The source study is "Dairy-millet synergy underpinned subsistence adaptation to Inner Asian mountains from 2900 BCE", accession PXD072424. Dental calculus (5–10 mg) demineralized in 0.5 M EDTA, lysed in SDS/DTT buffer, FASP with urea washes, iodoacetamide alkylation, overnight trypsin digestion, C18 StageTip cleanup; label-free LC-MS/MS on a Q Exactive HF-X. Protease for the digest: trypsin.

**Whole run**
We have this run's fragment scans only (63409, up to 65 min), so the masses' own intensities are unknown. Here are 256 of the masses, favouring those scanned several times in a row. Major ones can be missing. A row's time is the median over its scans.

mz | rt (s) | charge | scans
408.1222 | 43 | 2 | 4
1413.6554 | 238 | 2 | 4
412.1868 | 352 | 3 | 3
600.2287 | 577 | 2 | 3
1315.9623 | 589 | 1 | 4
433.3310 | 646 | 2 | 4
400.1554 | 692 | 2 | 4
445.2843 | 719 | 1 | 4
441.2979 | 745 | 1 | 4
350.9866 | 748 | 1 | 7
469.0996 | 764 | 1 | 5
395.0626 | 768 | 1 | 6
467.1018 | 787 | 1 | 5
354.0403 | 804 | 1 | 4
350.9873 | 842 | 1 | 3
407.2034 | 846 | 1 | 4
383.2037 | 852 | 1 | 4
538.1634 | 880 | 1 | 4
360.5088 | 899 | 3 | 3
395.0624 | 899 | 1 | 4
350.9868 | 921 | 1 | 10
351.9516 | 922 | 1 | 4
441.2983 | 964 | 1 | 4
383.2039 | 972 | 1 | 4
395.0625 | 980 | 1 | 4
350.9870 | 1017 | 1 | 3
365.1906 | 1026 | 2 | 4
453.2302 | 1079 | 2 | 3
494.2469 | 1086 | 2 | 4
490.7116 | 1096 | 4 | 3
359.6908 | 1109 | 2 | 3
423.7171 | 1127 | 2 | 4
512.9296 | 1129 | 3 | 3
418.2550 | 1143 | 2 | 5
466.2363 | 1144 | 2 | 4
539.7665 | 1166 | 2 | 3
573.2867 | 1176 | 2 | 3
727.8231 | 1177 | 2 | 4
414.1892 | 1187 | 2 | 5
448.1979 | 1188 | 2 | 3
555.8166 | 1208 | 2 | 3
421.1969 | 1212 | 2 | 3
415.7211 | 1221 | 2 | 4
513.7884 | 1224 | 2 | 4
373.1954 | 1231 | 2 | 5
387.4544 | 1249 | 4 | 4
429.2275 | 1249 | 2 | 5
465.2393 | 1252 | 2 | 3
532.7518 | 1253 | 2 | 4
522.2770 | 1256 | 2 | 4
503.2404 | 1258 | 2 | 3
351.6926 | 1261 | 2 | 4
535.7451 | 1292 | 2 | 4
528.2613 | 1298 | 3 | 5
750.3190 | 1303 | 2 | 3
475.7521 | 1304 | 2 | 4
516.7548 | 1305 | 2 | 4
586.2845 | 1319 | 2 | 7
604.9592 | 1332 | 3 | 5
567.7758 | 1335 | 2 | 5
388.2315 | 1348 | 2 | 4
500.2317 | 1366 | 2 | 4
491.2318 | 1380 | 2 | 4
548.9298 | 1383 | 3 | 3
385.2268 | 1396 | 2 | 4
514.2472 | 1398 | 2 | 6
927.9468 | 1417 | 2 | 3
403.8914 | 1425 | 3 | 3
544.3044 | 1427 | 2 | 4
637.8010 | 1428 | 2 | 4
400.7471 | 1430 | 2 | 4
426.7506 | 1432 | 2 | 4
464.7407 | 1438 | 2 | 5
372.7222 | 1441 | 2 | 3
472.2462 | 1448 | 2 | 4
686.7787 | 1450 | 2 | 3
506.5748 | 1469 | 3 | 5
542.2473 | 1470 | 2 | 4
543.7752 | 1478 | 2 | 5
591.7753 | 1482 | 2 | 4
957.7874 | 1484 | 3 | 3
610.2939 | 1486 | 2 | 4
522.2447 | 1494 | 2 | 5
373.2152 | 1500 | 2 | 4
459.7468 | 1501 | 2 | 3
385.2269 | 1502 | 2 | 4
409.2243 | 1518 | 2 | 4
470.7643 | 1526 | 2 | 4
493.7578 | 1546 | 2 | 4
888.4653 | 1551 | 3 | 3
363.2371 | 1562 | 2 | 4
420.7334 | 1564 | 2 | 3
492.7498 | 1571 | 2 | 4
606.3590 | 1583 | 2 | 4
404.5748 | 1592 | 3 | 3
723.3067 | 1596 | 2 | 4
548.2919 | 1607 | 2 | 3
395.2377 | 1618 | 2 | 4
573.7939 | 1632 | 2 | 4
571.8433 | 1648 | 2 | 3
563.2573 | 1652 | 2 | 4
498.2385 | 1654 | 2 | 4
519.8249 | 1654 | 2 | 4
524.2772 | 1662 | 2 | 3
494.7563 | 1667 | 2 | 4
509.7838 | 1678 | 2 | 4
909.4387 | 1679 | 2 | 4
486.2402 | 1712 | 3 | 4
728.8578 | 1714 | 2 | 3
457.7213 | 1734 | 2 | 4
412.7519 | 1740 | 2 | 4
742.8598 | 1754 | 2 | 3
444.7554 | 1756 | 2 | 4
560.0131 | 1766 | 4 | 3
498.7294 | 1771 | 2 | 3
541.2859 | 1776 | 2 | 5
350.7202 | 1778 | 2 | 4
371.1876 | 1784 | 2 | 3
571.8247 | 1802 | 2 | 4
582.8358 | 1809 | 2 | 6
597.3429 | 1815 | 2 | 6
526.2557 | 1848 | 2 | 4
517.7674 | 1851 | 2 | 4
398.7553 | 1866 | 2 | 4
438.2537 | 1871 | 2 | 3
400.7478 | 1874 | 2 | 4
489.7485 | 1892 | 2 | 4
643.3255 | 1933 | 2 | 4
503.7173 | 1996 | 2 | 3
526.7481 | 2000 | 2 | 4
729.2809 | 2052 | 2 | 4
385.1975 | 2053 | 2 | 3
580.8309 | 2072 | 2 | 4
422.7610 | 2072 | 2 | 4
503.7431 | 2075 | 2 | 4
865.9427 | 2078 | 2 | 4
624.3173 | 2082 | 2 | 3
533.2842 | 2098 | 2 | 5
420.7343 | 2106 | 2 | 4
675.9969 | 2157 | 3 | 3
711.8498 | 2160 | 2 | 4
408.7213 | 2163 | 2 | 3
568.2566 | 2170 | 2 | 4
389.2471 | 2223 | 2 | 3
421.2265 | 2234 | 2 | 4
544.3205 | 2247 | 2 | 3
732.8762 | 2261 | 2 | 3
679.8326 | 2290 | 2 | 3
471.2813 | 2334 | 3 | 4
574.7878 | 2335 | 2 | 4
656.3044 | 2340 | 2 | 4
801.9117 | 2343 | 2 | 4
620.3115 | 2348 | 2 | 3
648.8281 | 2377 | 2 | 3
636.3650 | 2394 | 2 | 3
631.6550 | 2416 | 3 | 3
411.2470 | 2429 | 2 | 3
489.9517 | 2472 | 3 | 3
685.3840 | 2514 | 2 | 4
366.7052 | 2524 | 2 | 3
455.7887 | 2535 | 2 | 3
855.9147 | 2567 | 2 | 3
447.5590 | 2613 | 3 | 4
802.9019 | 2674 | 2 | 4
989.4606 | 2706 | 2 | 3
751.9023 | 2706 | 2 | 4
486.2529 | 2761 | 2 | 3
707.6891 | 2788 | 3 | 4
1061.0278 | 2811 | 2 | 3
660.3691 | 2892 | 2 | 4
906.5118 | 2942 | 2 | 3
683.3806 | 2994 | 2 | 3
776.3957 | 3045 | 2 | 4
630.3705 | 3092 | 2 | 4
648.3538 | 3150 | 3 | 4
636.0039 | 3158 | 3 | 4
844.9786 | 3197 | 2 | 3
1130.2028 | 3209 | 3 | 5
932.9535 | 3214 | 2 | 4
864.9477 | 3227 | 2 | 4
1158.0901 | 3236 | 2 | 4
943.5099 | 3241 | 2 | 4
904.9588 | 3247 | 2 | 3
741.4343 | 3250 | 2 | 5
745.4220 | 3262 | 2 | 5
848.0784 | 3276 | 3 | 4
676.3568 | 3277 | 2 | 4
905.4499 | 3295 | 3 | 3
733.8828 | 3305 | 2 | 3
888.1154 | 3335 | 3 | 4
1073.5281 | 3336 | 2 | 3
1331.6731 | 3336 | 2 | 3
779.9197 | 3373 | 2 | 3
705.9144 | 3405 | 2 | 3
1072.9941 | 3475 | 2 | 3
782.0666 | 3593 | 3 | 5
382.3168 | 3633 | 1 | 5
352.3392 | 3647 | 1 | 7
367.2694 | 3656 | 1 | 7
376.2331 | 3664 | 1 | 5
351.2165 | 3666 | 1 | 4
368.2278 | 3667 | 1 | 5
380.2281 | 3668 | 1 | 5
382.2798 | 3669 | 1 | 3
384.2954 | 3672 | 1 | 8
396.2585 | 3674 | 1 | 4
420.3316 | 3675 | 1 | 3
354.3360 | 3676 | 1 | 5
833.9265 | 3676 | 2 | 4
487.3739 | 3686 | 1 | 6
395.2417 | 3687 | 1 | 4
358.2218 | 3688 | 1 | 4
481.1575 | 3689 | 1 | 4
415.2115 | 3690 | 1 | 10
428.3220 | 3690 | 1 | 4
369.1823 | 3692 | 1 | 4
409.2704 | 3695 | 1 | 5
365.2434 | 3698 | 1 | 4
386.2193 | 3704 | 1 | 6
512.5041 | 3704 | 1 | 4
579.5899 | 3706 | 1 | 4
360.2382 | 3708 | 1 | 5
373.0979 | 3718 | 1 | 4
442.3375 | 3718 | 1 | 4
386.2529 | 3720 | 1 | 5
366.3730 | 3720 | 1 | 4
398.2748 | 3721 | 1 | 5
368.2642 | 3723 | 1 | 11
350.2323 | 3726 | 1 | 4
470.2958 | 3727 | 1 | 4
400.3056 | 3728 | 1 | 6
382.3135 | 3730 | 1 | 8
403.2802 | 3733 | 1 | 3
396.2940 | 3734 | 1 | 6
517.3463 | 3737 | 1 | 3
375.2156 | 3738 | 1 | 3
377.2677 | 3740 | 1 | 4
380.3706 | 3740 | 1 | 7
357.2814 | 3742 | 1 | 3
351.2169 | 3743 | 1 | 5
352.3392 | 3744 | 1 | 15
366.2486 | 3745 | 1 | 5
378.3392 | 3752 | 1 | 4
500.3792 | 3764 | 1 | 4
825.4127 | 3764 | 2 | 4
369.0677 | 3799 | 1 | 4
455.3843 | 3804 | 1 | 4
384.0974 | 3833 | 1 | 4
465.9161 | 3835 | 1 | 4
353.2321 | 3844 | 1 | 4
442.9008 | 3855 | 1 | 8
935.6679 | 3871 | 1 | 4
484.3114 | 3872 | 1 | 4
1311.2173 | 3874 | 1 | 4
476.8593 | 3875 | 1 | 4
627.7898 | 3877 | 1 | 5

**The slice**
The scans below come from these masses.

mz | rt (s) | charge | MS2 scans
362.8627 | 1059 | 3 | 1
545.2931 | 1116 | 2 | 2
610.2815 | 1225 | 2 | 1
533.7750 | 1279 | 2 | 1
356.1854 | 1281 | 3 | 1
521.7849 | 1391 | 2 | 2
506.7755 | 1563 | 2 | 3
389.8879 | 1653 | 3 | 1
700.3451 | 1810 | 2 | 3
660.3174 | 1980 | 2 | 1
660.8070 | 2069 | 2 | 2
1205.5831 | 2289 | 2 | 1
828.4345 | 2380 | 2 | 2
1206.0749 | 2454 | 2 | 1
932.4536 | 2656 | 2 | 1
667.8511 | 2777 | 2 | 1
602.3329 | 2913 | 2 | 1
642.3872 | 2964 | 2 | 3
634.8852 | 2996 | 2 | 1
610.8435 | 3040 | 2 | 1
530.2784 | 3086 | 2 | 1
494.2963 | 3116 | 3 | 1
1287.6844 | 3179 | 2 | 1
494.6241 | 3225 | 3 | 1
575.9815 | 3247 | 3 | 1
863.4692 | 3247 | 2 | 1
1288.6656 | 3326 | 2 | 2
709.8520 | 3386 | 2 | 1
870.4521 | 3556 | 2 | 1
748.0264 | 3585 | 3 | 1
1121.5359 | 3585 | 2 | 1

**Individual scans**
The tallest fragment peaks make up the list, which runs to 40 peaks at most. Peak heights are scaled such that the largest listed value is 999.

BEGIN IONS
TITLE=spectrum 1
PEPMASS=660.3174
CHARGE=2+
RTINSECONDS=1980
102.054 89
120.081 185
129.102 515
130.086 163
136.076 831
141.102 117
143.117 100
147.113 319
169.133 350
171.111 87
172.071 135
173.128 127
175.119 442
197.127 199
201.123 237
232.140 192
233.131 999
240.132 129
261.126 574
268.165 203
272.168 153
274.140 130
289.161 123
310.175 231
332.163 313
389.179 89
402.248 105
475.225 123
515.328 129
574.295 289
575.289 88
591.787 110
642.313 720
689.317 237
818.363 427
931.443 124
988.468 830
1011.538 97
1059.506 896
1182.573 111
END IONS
Potential peptides: {"M(ox)LAGLEDVNEGR": 0.99}
Peaks accounted for: y1 at 175.119; y2 at 232.140; y4 at 475.225; y5 at 574.295; y6 at 689.317; y7 at 818.363; y8 at 931.443; y9 at 988.468; y10 at 1059.506; b2 at 261.126; b3 at 332.163; b2-CH4SO at 197.127; b3-CH4SO at 268.165; a2 at 233.131; internal GL-CO at 143.117; internal GL at 171.111; Imm-E at 102.054

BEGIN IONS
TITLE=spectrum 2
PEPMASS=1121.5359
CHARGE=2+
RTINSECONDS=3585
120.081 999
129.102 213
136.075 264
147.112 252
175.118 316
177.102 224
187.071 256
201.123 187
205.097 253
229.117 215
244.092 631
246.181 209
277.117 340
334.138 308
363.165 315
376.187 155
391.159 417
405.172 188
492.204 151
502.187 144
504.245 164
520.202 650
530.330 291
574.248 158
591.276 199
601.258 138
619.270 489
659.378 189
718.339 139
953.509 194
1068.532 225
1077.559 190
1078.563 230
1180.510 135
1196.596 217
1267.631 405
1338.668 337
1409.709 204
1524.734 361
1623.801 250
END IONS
Potential peptides: {"DAGFEVVDAAAQDFFENAVVK": 0.99}
Peaks accounted for: y1 at 147.112; y2 at 246.181; y5 at 530.330; y6 at 659.378; y8 at 953.509; y9 at 1068.532; y10 at 1196.596; y11 at 1267.631; y12 at 1338.668; y13 at 1409.709; y14 at 1524.734; y15 at 1623.801; b2 at 187.071; b3 at 244.092; b4 at 391.159; b5 at 520.202; b6 at 619.270; b7 at 718.339; y1-H2O at 129.102; b5-H2O at 502.187; b6-H2O at 601.258; a4 at 363.165; a6 at 591.276; internal GF-CO at 177.102; internal EV-CO at 201.123; internal GF at 205.097; internal EV at 229.117; internal FE at 277.117; internal GFE at 334.138; internal FEV at 376.187; Imm-F at 120.081

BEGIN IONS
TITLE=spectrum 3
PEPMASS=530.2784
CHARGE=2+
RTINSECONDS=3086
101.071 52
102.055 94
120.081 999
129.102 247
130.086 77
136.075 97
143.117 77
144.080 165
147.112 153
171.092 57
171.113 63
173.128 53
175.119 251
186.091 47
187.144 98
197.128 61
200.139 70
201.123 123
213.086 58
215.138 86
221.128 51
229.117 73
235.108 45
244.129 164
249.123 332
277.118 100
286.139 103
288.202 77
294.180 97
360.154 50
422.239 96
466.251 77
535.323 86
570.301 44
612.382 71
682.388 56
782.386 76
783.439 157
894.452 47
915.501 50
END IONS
Potential peptides: {"FETFLGAFK": 0.99}
Peaks accounted for: y1 at 147.112; y2 at 294.180; y4 at 422.239; y5 at 535.323; y6 at 682.388; y7 at 783.439; b2 at 277.118; y1-H2O at 129.102; y1-NH3 at 130.086; b3-H2O at 360.154; a2 at 249.123; internal LG-CO at 143.117; internal LG at 171.113; Imm-E at 102.055; Imm-F at 120.081

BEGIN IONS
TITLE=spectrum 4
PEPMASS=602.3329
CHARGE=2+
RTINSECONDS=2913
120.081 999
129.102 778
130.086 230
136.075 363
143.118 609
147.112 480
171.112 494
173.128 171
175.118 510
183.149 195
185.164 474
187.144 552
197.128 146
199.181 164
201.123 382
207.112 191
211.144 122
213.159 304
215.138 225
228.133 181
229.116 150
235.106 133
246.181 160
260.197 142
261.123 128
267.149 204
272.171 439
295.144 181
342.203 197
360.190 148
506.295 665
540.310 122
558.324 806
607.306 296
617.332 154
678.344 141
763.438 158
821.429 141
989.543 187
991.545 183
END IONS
Potential peptides: {"GLADELVPYVK": 0.75, "something else": 0.25}
Peaks accounted for: y1 at 147.112; y2 at 246.181; y4 at 506.295; b2 at 171.112; y1-H2O at 129.102; y1-NH3 at 130.086; a2 at 143.118; internal ELV at 342.203; internal VPY at 360.190; Imm-Y at 136.075

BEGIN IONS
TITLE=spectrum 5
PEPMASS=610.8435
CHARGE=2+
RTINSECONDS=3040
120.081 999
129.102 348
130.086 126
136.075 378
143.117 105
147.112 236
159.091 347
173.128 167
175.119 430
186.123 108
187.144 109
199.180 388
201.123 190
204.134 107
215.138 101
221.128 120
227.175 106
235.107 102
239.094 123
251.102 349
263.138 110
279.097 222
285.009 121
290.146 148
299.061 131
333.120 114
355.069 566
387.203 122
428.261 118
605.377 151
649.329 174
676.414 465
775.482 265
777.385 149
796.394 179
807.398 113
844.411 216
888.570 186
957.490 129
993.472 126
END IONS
Potential peptides: {"AGGM(ox)LVAGLFLR": 0.90}
Peaks accounted for: y1 at 175.119; y5 at 605.377; y6 at 676.414; y7 at 775.482; y8 at 888.570; b4 at 333.120; Imm-F at 120.081

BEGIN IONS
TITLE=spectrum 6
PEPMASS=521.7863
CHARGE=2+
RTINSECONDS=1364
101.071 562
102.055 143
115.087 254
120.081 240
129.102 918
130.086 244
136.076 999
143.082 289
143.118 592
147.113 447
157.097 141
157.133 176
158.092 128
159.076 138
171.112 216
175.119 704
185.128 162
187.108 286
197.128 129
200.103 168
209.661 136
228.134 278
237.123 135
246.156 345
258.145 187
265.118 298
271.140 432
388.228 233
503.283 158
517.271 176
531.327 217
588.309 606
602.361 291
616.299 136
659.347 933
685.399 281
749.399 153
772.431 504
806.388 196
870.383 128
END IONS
Potential peptides: {"AAQLAAEAAAR": 0.99}
Peaks accounted for: y1 at 175.119; y2 at 246.156; y4 at 388.228; y5 at 517.271; y6 at 588.309; y7 at 659.347; y8 at 772.431; b2 at 143.082; b3 at 271.140; y1-NH3 at 158.092; a2 at 115.087; Imm-Q at 101.071; Imm-E at 102.055

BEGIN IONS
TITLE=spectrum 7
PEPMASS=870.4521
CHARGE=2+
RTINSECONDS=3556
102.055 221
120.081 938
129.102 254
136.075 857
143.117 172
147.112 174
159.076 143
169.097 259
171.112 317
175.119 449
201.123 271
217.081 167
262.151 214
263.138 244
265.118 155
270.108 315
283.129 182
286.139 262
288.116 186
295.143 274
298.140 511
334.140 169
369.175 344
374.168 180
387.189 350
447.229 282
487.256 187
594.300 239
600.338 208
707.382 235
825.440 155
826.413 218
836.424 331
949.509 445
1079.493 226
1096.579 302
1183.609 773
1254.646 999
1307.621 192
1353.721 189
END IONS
Potential peptides: {"VADTVASFLELFGSAGR": 0.99}
Peaks accounted for: y1 at 175.119; y5 at 447.229; y6 at 594.300; y7 at 707.382; y8 at 836.424; y9 at 949.509; y10 at 1096.579; y11 at 1183.609; y12 at 1254.646; y13 at 1353.721; b2 at 171.112; b3 at 286.139; b4 at 387.189; b4-H2O at 369.175; a2 at 143.117; internal AS at 159.076; internal TV at 201.123; internal DT at 217.081; internal ADT-H2O at 270.108; internal ADT at 288.116; Imm-E at 102.055; Imm-F at 120.081

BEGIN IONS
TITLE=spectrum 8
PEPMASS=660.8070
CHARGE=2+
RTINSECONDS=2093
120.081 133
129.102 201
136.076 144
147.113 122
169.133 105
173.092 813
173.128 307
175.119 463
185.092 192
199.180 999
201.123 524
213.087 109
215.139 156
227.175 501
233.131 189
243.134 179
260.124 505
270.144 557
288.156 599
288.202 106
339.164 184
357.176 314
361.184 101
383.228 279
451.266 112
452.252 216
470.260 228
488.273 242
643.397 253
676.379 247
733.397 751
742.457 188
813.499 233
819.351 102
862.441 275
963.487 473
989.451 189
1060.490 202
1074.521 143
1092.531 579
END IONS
Against scan 1, this peptide measures about 0.98 Da heavier. The peaks in common include scan 1's y1. Shifted by that mass: scan 1's y7 to 819.351, y9 to 989.451, y10 to 1060.490.
Potential peptides: {"M(ox)LAGLEDVN(deam)EGR": 0.55, "something else": 0.45}
Peaks accounted for: y1 at 175.119; y3 at 361.184; y7 at 819.351; y9 at 989.451; y10 at 1060.490; a2 at 233.131

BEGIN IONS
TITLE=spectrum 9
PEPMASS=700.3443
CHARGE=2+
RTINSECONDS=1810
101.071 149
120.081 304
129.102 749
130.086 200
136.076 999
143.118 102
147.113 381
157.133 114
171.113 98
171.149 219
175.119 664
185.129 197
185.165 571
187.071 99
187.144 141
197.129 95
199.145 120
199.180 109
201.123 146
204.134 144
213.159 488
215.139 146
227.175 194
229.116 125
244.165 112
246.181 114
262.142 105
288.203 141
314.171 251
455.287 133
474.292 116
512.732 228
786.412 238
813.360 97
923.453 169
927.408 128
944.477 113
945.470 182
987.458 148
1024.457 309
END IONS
Potential peptides: {"VLYPNDTTYEGK": 0.99}
Peaks accounted for: y1 at 147.113; y2 at 204.134; y7 at 813.360; y8 at 927.408; y9 at 1024.457; y9^2 at 512.732; b2 at 213.159; y1-H2O at 129.102; y1-NH3 at 130.086; a2 at 185.165; Imm-Y at 136.076

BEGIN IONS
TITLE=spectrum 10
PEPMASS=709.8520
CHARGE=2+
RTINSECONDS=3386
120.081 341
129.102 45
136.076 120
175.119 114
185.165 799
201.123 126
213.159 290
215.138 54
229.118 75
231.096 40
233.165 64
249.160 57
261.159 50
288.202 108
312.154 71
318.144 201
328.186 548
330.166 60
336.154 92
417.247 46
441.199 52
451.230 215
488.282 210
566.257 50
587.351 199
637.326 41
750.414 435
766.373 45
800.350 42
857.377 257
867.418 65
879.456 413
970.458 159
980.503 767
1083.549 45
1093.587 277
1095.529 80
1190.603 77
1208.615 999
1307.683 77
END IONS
Potential peptides: {"STFLLGSFN(deam)FER": 0.99}
Peaks accounted for: y1 at 175.119; y3 at 451.230; y4 at 566.257; y6 at 800.350; y7 at 857.377; y8 at 970.458; y9 at 1083.549; b3 at 336.154; b3-H2O at 318.144; Imm-F at 120.081

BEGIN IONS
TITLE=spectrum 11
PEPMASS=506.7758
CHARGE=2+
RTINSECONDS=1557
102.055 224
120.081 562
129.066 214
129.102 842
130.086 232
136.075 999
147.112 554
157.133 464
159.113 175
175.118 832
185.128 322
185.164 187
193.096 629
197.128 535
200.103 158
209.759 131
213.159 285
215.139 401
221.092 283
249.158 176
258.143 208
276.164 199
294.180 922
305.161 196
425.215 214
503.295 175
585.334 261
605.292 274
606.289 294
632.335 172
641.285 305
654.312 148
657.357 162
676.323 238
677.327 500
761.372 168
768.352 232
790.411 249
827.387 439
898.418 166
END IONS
Potential peptides: {"AQEVPEAIR": 0.45, "something else": 0.55}
Peaks accounted for: y1 at 175.118; y5 at 585.334; b2 at 200.103; b6 at 654.312; Imm-E at 102.055

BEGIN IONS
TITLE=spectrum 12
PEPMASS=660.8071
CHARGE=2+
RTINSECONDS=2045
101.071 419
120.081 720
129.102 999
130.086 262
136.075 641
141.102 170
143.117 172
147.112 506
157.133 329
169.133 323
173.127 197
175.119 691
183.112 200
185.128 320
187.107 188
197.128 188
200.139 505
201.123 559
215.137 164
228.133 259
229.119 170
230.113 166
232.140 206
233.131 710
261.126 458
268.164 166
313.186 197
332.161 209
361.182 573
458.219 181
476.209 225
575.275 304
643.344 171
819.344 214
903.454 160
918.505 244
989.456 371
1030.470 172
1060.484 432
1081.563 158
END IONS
Compared with scan 1, the neutral mass is about 0.98 Da heavier. Recurring here: that scan's b2, b3, y1 and y2. Shifted by that mass: that scan's y4 to 476.209, y5 to 575.275, y7 to 819.344, y9 to 989.456, y10 to 1060.484.
Potential peptides: {"M(ox)LAGLEDVN(deam)EGR": 0.99}
Peaks accounted for: y1 at 175.119; y2 at 232.140; y3 at 361.182; y4 at 476.209; y5 at 575.275; y7 at 819.344; y9 at 989.456; y10 at 1060.484; b2 at 261.126; b3 at 332.161; b2-CH4SO at 197.128; b3-CH4SO at 268.164; a2 at 233.131

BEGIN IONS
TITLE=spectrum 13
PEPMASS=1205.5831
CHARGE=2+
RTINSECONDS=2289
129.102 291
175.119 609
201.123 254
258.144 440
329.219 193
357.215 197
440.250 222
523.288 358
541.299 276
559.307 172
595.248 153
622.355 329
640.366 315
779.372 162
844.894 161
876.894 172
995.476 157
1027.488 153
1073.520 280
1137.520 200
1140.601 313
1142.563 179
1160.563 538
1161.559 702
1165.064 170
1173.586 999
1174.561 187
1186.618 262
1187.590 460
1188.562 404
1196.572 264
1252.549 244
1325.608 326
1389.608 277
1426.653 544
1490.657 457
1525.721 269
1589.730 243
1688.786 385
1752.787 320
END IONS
Potential peptides: {"SLGVTTVYVTHDQTEALTM(ox)GDR": 0.99}
Peaks accounted for: y1 at 175.119; y5 at 595.248; y7 at 779.372; y10 at 1137.520; y11 at 1252.549; y12 at 1389.608; y13 at 1490.657; y14 at 1589.730; y15 at 1752.787; y15^2 at 876.894; y18^2 at 1027.488; b2 at 201.123; b3 at 258.144; b4 at 357.215; b6 at 559.307; y10-CH4SO at 1073.520; y12-CH4SO at 1325.608; y13-CH4SO at 1426.653; y14-CH4SO at 1525.721; y15-CH4SO at 1688.786; y15-CH4SO^2 at 844.894; y18-CH4SO^2 at 995.476; b5-H2O at 440.250; b6-H2O at 541.299; b7-H2O at 640.366; b11-H2O at 1140.601; a4 at 329.219; precursor-CH4SO^2 at 1173.586; precursor-H2O^2 at 1196.572

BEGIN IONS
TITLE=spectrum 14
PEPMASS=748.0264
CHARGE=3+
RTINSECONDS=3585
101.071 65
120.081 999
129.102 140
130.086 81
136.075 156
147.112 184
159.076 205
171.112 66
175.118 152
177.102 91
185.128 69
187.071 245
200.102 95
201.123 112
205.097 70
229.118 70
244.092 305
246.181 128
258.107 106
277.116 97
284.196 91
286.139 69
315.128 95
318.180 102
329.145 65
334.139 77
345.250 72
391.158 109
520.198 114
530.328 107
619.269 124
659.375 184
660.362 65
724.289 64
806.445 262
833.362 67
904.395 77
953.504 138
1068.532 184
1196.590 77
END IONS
The same neutral mass as scan 2, at another charge and at about the same time. Recurring here: scan 2's b6, y1, y2, y5, y6, y8, y9 and y10.
Potential peptides: {"DAGFEVVDAAAQDFFENAVVK": 0.99}
Peaks accounted for: y1 at 147.112; y2 at 246.181; y3 at 345.250; y5 at 530.328; y6 at 659.375; y7 at 806.445; y8 at 953.504; y9 at 1068.532; y10 at 1196.590; b2 at 187.071; b3 at 244.092; b4 at 391.158; b5 at 520.198; b6 at 619.269; b8 at 833.362; b9 at 904.395; y1-H2O at 129.102; y1-NH3 at 130.086; a2 at 159.076; internal AV at 171.112; internal GF-CO at 177.102; internal AQ at 200.102; internal EV-CO at 201.123; internal GF at 205.097; internal EV at 229.118; internal DAA at 258.107; internal FE at 277.116; internal VDA at 286.139; internal AQD at 315.128; internal DAAA at 329.145; internal GFE at 334.139; Imm-Q at 101.071; Imm-F at 120.081

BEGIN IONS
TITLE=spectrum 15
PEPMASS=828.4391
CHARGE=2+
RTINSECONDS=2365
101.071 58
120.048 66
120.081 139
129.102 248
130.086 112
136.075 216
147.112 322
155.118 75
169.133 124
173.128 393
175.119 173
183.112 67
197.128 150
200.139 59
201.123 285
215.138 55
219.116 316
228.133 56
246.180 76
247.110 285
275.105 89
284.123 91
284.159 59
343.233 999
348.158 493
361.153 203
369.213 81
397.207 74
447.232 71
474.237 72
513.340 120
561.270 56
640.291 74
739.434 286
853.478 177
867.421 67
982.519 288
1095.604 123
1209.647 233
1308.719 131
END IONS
Potential peptides: {"TVM(ox)VNIENPEGIPVK": 0.99}
Peaks accounted for: y1 at 147.112; y2 at 246.180; y3 at 343.233; y5 at 513.340; y7 at 739.434; y8 at 853.478; y9 at 982.519; y10 at 1095.604; y11 at 1209.647; y12 at 1308.719; b2 at 201.123; b3 at 348.158; b5 at 561.270; y1-H2O at 129.102; y1-NH3 at 130.086; b2-H2O at 183.112; b3-CH4SO at 284.159; a2 at 173.128; internal PV-CO at 169.133; internal PV at 197.128; internal NI-CO at 200.139; internal VM(ox)-CO at 219.116; internal NI at 228.133; internal VM(ox) at 247.110; internal PEG at 284.123; internal M(ox)VN at 361.153; internal PEGI at 397.207; internal M(ox)VNI at 474.237

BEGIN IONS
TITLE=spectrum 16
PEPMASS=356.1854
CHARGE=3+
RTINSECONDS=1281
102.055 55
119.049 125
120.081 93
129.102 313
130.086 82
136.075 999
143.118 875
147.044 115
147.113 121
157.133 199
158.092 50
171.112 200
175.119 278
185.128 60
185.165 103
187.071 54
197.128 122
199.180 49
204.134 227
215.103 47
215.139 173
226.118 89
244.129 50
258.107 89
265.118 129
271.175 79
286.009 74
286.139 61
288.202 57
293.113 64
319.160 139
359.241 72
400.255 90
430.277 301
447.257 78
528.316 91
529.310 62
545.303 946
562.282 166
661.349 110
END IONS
Potential peptides: {"YELVDKDGK": 0.99}
Peaks accounted for: y1 at 147.113; y2 at 204.134; y3 at 319.160; y4 at 447.257; y5 at 562.282; y6 at 661.349; b2 at 293.113; y1-H2O at 129.102; y1-NH3 at 130.086; a2 at 265.118; Imm-E at 102.055; Imm-Y at 136.075

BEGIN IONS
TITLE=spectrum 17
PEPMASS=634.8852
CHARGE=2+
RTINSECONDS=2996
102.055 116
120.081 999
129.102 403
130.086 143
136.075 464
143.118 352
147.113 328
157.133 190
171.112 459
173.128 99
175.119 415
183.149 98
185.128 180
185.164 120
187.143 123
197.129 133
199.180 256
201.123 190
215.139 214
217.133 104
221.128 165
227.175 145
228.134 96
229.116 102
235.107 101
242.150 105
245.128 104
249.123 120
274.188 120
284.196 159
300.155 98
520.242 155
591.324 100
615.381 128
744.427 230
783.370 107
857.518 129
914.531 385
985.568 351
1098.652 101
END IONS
Potential peptides: {"VALAGLEIVEVR": 0.99}
Peaks accounted for: y1 at 175.119; y2 at 274.188; y5 at 615.381; y6 at 744.427; y7 at 857.518; y8 at 914.531; y9 at 985.568; y10 at 1098.652; b2 at 171.112; b3 at 284.196; a2 at 143.118; internal LAG at 242.150; internal GLE at 300.155; Imm-E at 102.055

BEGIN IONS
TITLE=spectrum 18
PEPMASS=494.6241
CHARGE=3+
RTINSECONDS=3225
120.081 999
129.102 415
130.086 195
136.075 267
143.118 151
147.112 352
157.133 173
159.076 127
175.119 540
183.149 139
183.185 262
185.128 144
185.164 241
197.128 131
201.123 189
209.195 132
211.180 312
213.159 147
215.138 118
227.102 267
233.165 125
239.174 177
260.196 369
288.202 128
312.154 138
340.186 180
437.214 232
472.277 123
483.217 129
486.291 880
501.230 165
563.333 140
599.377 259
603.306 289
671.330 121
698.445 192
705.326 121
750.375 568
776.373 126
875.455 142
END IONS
Potential peptides: {"TGAAQ(deam)AVALVIPELK": 0.95}
Peaks accounted for: y1 at 147.112; y2 at 260.196; y4 at 486.291; y5 at 599.377; y6 at 698.445; b2 at 159.076; b6 at 501.230; b8 at 671.330; y1-H2O at 129.102; y1-NH3 at 130.086; b6-H2O at 483.217; internal IPE at 340.186

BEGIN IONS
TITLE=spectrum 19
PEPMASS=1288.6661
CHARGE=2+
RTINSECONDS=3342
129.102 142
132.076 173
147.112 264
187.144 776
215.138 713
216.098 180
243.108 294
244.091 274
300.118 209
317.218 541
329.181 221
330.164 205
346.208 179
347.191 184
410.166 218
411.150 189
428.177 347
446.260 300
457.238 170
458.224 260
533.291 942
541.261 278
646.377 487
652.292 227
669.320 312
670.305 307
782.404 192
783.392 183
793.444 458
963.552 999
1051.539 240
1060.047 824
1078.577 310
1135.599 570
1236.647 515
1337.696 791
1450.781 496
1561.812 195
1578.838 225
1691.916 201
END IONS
Potential peptides: {"TLNQPDSQLQLTTGN(deam)GLFLSEGLK with an M+1 precursor": 0.80, "TLN(deam)QPDSQLQLTTGN(deam)GLFLSEGLK": 0.05, "something else": 0.15}
Peaks accounted for under the best match: y1 at 147.112; y3 at 317.218; y4 at 446.260; y5 at 533.291; y6 at 646.377; y7 at 793.444; y9 at 963.552; y10 at 1078.577; y11 at 1135.599; y12 at 1236.647; y13 at 1337.696; y14 at 1450.781; y15 at 1578.838; y16 at 1691.916; y20^2 at 1060.047; b2 at 215.138; b3 at 329.181; b4 at 457.238; b6 at 669.320; y1-H2O at 129.102; y15-NH3 at 1561.812; y20-NH3^2 at 1051.539; b6-NH3 at 652.292; a2 at 187.144; internal SQ at 216.098; internal NQ at 243.108; internal PDS at 300.118; internal LSE at 330.164; internal QPDS at 428.177; internal PDSQL at 541.261

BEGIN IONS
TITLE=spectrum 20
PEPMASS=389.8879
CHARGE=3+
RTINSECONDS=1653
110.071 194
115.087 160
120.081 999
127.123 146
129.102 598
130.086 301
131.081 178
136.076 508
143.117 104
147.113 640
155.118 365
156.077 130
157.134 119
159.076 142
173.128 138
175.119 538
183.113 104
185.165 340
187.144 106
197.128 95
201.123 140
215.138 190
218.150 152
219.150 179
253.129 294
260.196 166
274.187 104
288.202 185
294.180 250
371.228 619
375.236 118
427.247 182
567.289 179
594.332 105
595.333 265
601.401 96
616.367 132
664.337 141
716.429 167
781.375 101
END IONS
Potential peptides: {"AATAHDLLTVR": 0.99}
Peaks accounted for: y1 at 175.119; y2 at 274.187; y3 at 375.236; y5 at 601.401; y6 at 716.429; y7^2 at 427.247; a2 at 115.087; Imm-H at 110.071

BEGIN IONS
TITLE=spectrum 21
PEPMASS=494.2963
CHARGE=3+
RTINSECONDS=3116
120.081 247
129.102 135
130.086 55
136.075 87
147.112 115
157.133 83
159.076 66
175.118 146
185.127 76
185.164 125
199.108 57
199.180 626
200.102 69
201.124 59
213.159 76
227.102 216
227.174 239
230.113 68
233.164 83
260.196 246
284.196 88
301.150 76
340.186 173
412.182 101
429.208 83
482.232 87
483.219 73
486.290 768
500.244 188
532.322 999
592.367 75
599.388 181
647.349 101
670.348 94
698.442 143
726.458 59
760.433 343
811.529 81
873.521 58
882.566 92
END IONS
Compared with scan 18, the neutral mass is about 0.98 Da lighter. The peaks in common include that scan's b2, y1, y2, y4 and y6. Shifted by that mass: that scan's b6 to 500.244, b8 to 670.348.
Potential peptides: {"TGAAQAVALVIPELK": 0.99}
Peaks accounted for: y1 at 147.112; y2 at 260.196; y4 at 486.290; y6 at 698.442; y7 at 811.529; y8 at 882.566; b2 at 159.076; b3 at 230.113; b4 at 301.150; b5 at 429.208; b6 at 500.244; b8 at 670.348; y1-H2O at 129.102; y1-NH3 at 130.086; b5-NH3 at 412.182; b6-H2O at 482.232; b6-NH3 at 483.219; internal GAA at 200.102; internal VAL at 284.196; internal IPE at 340.186

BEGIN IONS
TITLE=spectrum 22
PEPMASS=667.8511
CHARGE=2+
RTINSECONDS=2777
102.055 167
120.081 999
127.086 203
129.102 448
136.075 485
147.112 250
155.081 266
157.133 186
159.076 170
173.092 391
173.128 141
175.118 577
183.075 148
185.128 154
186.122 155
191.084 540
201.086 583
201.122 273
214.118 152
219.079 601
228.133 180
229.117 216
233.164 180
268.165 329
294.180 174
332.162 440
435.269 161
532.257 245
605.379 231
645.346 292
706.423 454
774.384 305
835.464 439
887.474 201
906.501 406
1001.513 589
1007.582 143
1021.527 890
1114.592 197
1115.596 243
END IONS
Potential peptides: {"EAIDAETGIFLR": 0.99}
Peaks accounted for: y1 at 175.118; y3 at 435.269; y5 at 605.379; y6 at 706.423; y7 at 835.464; y8 at 906.501; y9 at 1021.527; b2 at 201.086; b2-H2O at 183.075; a1 at 102.055; a2 at 173.092; internal AI-CO at 157.133; internal TG at 159.076; internal AI at 185.128; internal ID-CO at 201.122; internal ID at 229.117; Imm-F at 120.081

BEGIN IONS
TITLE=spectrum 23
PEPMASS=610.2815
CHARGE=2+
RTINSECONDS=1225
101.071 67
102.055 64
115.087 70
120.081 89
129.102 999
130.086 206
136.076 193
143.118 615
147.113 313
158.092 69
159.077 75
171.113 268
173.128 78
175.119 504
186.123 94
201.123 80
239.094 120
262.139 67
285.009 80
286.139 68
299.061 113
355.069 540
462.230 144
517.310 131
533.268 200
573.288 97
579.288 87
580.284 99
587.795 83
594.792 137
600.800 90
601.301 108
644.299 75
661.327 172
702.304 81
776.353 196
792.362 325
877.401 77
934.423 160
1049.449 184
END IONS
Potential peptides: {"GLDGTDQATADR": 0.99}
Peaks accounted for: y1 at 175.119; y4 at 462.230; y5 at 533.268; y6 at 661.327; y7 at 776.353; y8 at 877.401; y9 at 934.423; y10 at 1049.449; b2 at 171.113; b3 at 286.139; y1-NH3 at 158.092; y6-NH3 at 644.299; a2 at 143.118; Imm-Q at 101.071

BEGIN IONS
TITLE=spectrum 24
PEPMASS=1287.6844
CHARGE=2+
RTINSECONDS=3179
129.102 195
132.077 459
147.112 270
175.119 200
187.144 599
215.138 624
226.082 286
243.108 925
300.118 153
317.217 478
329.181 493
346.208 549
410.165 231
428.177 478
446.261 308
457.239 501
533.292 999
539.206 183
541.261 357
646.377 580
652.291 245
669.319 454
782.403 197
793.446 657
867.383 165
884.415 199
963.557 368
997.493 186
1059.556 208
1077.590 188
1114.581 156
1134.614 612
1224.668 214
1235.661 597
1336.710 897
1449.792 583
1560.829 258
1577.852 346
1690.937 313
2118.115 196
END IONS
Potential peptides: {"TLNQPDSQLQLTTGNGLFLSEGLK": 0.90}
Peaks accounted for: y1 at 147.112; y3 at 317.217; y4 at 446.261; y5 at 533.292; y6 at 646.377; y7 at 793.446; y9 at 963.557; y10 at 1077.590; y11 at 1134.614; y12 at 1235.661; y13 at 1336.710; y14 at 1449.792; y15 at 1577.852; y16 at 1690.937; y20 at 2118.115; y20^2 at 1059.556; b2 at 215.138; b3 at 329.181; b4 at 457.239; b6 at 669.319; b8 at 884.415; b9 at 997.493; y1-H2O at 129.102; y15-NH3 at 1560.829; y21-H2O^2 at 1114.581; b6-NH3 at 652.291; b8-NH3 at 867.383; a2 at 187.144; internal NQ at 243.108; internal PDS at 300.118; internal QPDS at 428.177; internal PDSQL at 541.261

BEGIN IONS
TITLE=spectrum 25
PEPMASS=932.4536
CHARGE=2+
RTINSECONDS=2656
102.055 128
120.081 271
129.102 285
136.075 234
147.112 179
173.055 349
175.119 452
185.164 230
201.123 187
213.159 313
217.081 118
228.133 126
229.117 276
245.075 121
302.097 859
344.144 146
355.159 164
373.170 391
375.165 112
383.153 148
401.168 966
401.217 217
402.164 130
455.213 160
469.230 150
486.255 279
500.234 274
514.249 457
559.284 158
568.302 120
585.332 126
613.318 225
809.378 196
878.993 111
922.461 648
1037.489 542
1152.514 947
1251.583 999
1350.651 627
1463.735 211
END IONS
Potential peptides: {"GDEVIVVDDLSYGTPER": 0.99}
Peaks accounted for: y1 at 175.119; y3 at 401.217; y5 at 559.284; y7 at 809.378; y8 at 922.461; y9 at 1037.489; y10 at 1152.514; y11 at 1251.583; y12 at 1350.651; y13 at 1463.735; b2 at 173.055; b3 at 302.097; b4 at 401.168; b5 at 514.249; b6 at 613.318; b4-H2O at 383.153; a4 at 373.170; a5 at 486.255; internal VI-CO at 185.164; internal LS at 201.123; internal VI at 213.159; internal DE-CO at 217.081; internal EV at 229.117; internal DE at 245.075; internal DEV at 344.144; Imm-E at 102.055; Imm-Y at 136.075

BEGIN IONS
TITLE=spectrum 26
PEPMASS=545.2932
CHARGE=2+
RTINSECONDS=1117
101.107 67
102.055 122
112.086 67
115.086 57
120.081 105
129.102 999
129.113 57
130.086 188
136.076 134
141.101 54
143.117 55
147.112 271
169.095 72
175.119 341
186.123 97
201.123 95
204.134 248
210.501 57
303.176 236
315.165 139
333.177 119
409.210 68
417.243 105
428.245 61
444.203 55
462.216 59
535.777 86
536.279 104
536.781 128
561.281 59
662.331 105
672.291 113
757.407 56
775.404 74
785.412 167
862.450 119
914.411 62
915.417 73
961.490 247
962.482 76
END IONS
Potential peptides: {"KADQ(deam)IVSEAK": 0.65, "something else": 0.35}
Peaks accounted for: y1 at 147.112; y7 at 775.404; y9 at 961.490; b3 at 315.165; b4 at 444.203; y1-H2O at 129.102; y1-NH3 at 130.086; y2-NH3 at 201.123; y7-H2O at 757.407; a1 at 101.107; precursor-H2O^2 at 536.279; precursor-NH3^2 at 536.781; Imm-E at 102.055

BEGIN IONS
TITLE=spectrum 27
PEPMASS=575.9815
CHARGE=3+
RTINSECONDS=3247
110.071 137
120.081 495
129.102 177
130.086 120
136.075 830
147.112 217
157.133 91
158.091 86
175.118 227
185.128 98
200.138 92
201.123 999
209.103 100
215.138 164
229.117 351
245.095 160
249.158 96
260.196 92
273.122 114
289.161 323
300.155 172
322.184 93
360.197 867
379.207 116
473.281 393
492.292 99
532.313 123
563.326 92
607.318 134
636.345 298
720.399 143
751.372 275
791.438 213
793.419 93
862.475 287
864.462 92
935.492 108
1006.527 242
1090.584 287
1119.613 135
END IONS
Potential peptides: {"DLAVAHIAALDYLAGGR": 0.99}
Peaks accounted for: y1 at 175.118; y3 at 289.161; y4 at 360.197; y5 at 473.281; y6 at 636.345; y7 at 751.372; y8 at 864.462; y9 at 935.492; y10 at 1006.527; y11 at 1119.613; b2 at 229.117; b3 at 300.155; b6 at 607.318; b7 at 720.399; b8 at 791.438; b9 at 862.475; b11 at 1090.584; y1-NH3 at 158.091; a2 at 201.123; internal LA-CO at 157.133; internal LA at 185.128; internal AH at 209.103; internal AHI at 322.184; internal AVAH at 379.207; Imm-H at 110.071; Imm-Y at 136.075

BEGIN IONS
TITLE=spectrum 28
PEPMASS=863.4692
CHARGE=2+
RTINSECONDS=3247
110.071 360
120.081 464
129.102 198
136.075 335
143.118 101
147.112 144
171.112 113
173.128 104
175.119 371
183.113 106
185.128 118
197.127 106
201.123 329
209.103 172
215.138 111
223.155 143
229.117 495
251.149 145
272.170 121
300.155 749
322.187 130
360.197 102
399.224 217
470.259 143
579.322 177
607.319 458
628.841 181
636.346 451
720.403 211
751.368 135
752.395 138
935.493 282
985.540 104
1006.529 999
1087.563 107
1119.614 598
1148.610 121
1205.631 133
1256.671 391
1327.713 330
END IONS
Same neutral mass as scan 27, at another charge and at about the same time. Shared peaks include scan 27's b7, y1, y4, y6, y7, y9, y10 and y11.
Potential peptides: {"DLAVAHIAALDYLAGGR": 0.99}
Peaks accounted for: y1 at 175.119; y4 at 360.197; y6 at 636.346; y7 at 751.368; y9 at 935.493; y10 at 1006.529; y11 at 1119.614; y12 at 1256.671; y12^2 at 628.841; y13 at 1327.713; b2 at 229.117; b3 at 300.155; b4 at 399.224; b5 at 470.259; b6 at 607.319; b7 at 720.403; a2 at 201.123; a6 at 579.322; internal AV-CO at 143.118; internal AV at 171.112; internal LA at 185.128; internal AH at 209.103; internal HI-CO at 223.155; internal HI at 251.149; internal AHI at 322.187; Imm-H at 110.071; Imm-Y at 136.075

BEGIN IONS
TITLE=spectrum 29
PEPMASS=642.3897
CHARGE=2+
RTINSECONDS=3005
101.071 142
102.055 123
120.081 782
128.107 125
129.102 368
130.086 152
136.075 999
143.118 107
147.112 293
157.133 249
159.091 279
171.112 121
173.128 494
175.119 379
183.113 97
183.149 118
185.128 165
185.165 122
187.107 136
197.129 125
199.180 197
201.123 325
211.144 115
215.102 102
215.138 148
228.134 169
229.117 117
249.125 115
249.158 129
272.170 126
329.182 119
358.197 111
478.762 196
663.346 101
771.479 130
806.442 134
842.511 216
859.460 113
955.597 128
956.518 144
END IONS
Potential peptides: {"TVQIAAVVDVIR": 0.90}
Peaks accounted for: y1 at 175.119; y7 at 771.479; y8 at 842.511; y9 at 955.597; b2 at 201.123; b3 at 329.182; b2-H2O at 183.113; a2 at 173.128; Imm-Q at 101.071

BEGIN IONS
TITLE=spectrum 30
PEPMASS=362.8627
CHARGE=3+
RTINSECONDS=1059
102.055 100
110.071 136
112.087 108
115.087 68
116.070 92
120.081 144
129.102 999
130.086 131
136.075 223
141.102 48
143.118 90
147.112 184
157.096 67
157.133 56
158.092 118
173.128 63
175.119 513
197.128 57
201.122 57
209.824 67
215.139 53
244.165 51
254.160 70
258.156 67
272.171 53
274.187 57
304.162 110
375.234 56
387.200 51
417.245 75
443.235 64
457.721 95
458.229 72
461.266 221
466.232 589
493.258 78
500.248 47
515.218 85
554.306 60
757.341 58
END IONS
Potential peptides: {"TPRPLAEM(ox)R": 0.65, "something else": 0.35}
Peaks accounted for: y1 at 175.119; y8^2 at 493.258; y1-NH3 at 158.092; y2-CH4SO at 258.156; y3-CH4SO at 387.200; y8-CH4SO^2 at 461.266; Imm-E at 102.055; Imm-R-NH3 at 112.087

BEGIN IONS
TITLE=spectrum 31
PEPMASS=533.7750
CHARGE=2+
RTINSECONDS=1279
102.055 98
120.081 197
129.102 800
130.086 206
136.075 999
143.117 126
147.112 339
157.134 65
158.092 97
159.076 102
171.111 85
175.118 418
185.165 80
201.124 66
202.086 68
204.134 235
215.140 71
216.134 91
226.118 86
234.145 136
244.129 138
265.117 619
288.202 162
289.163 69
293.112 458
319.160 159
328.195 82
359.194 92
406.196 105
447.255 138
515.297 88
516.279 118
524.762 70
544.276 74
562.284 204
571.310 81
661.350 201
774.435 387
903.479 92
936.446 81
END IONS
The same neutral mass as scan 16, in a different charge state and at about the same time. Recurring here: that scan's b2, y1, y2, y3, y4, y5 and y6.
Potential peptides: {"YELVDKDGK": 0.99}
Peaks accounted for: y1 at 147.112; y2 at 204.134; y3 at 319.160; y4 at 447.255; y5 at 562.284; y6 at 661.350; y7 at 774.435; y8 at 903.479; b2 at 293.112; b3 at 406.196; y1-H2O at 129.102; y1-NH3 at 130.086; y5-H2O at 544.276; a2 at 265.117; internal DK-CO at 216.134; internal DK at 244.129; Imm-E at 102.055; Imm-Y at 136.075

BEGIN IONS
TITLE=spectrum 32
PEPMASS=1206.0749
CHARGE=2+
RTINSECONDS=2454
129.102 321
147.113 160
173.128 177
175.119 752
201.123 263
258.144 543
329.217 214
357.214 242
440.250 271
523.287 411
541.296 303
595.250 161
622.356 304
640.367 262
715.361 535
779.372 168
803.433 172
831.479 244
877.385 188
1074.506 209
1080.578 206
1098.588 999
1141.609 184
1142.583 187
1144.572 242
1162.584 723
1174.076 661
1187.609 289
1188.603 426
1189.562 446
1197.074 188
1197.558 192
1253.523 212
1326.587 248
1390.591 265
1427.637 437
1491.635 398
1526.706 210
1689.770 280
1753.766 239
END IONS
Compared with scan 13, this peptide measures about 0.98 Da heavier. The peaks in common include that scan's b2, b3, b4, y1, y5 and y7. Moved by the same mass, divided by the ion's charge: scan 13's y11 to 1253.523, y12 to 1390.591, y13 to 1491.635, y15 to 1753.766, y15^2 to 877.385.
Potential peptides: {"SLGVTTVYVTHDQ(deam)TEALTM(ox)GDR": 0.85, "something else": 0.15}
Peaks accounted for: y1 at 175.119; y5 at 595.250; y7 at 779.372; y11 at 1253.523; y12 at 1390.591; y13 at 1491.635; y15 at 1753.766; y15^2 at 877.385; b2 at 201.123; b3 at 258.144; b4 at 357.214; y10-CH4SO at 1074.506; y12-CH4SO at 1326.587; y13-CH4SO at 1427.637; y14-CH4SO at 1526.706; y15-CH4SO at 1689.770; b5-H2O at 440.250; b6-H2O at 541.296; b7-H2O at 640.367; b8-H2O at 803.433; a2 at 173.128; a4 at 329.217; precursor-CH4SO^2 at 1174.076; precursor-H2O^2 at 1197.074; precursor-NH3^2 at 1197.558

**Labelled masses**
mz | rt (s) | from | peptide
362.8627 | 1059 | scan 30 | TPRPLAEM(ox)R (uncertain)
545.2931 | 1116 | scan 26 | KADQ(deam)IVSEAK (uncertain)
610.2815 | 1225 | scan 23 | GLDGTDQATADR
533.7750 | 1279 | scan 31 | YELVDKDGK
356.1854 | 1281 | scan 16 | YELVDKDGK
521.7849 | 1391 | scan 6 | AAQLAAEAAAR
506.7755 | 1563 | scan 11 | AQEVPEAIR (only a guess)
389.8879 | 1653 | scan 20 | AATAHDLLTVR
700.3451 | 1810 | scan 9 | VLYPNDTTYEGK
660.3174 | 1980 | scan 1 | M(ox)LAGLEDVNEGR
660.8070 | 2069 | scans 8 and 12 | M(ox)LAGLEDVN(deam)EGR
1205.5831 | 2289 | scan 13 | SLGVTTVYVTHDQTEALTM(ox)GDR
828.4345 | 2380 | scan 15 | TVM(ox)VNIENPEGIPVK
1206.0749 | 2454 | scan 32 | SLGVTTVYVTHDQ(deam)TEALTM(ox)GDR
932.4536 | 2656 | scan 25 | GDEVIVVDDLSYGTPER
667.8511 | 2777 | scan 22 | EAIDAETGIFLR
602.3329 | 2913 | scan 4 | GLADELVPYVK (uncertain)
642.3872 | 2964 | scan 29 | TVQIAAVVDVIR
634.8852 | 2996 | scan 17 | VALAGLEIVEVR
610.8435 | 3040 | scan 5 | AGGM(ox)LVAGLFLR
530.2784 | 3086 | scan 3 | FETFLGAFK
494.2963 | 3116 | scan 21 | TGAAQAVALVIPELK
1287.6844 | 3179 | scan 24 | TLNQPDSQLQLTTGNGLFLSEGLK
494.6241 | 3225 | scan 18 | TGAAQ(deam)AVALVIPELK
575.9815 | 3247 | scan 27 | DLAVAHIAALDYLAGGR
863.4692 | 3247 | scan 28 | DLAVAHIAALDYLAGGR
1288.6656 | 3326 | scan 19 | TLNQPDSQLQLTTGN(deam)GLFLSEGLK with an M+1 precursor (modification uncertain)
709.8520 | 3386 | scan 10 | STFLLGSFN(deam)FER
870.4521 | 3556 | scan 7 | VADTVASFLELFGSAGR
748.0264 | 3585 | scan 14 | DAGFEVVDAAAQDFFENAVVK
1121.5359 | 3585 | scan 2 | DAGFEVVDAAAQDFFENAVVK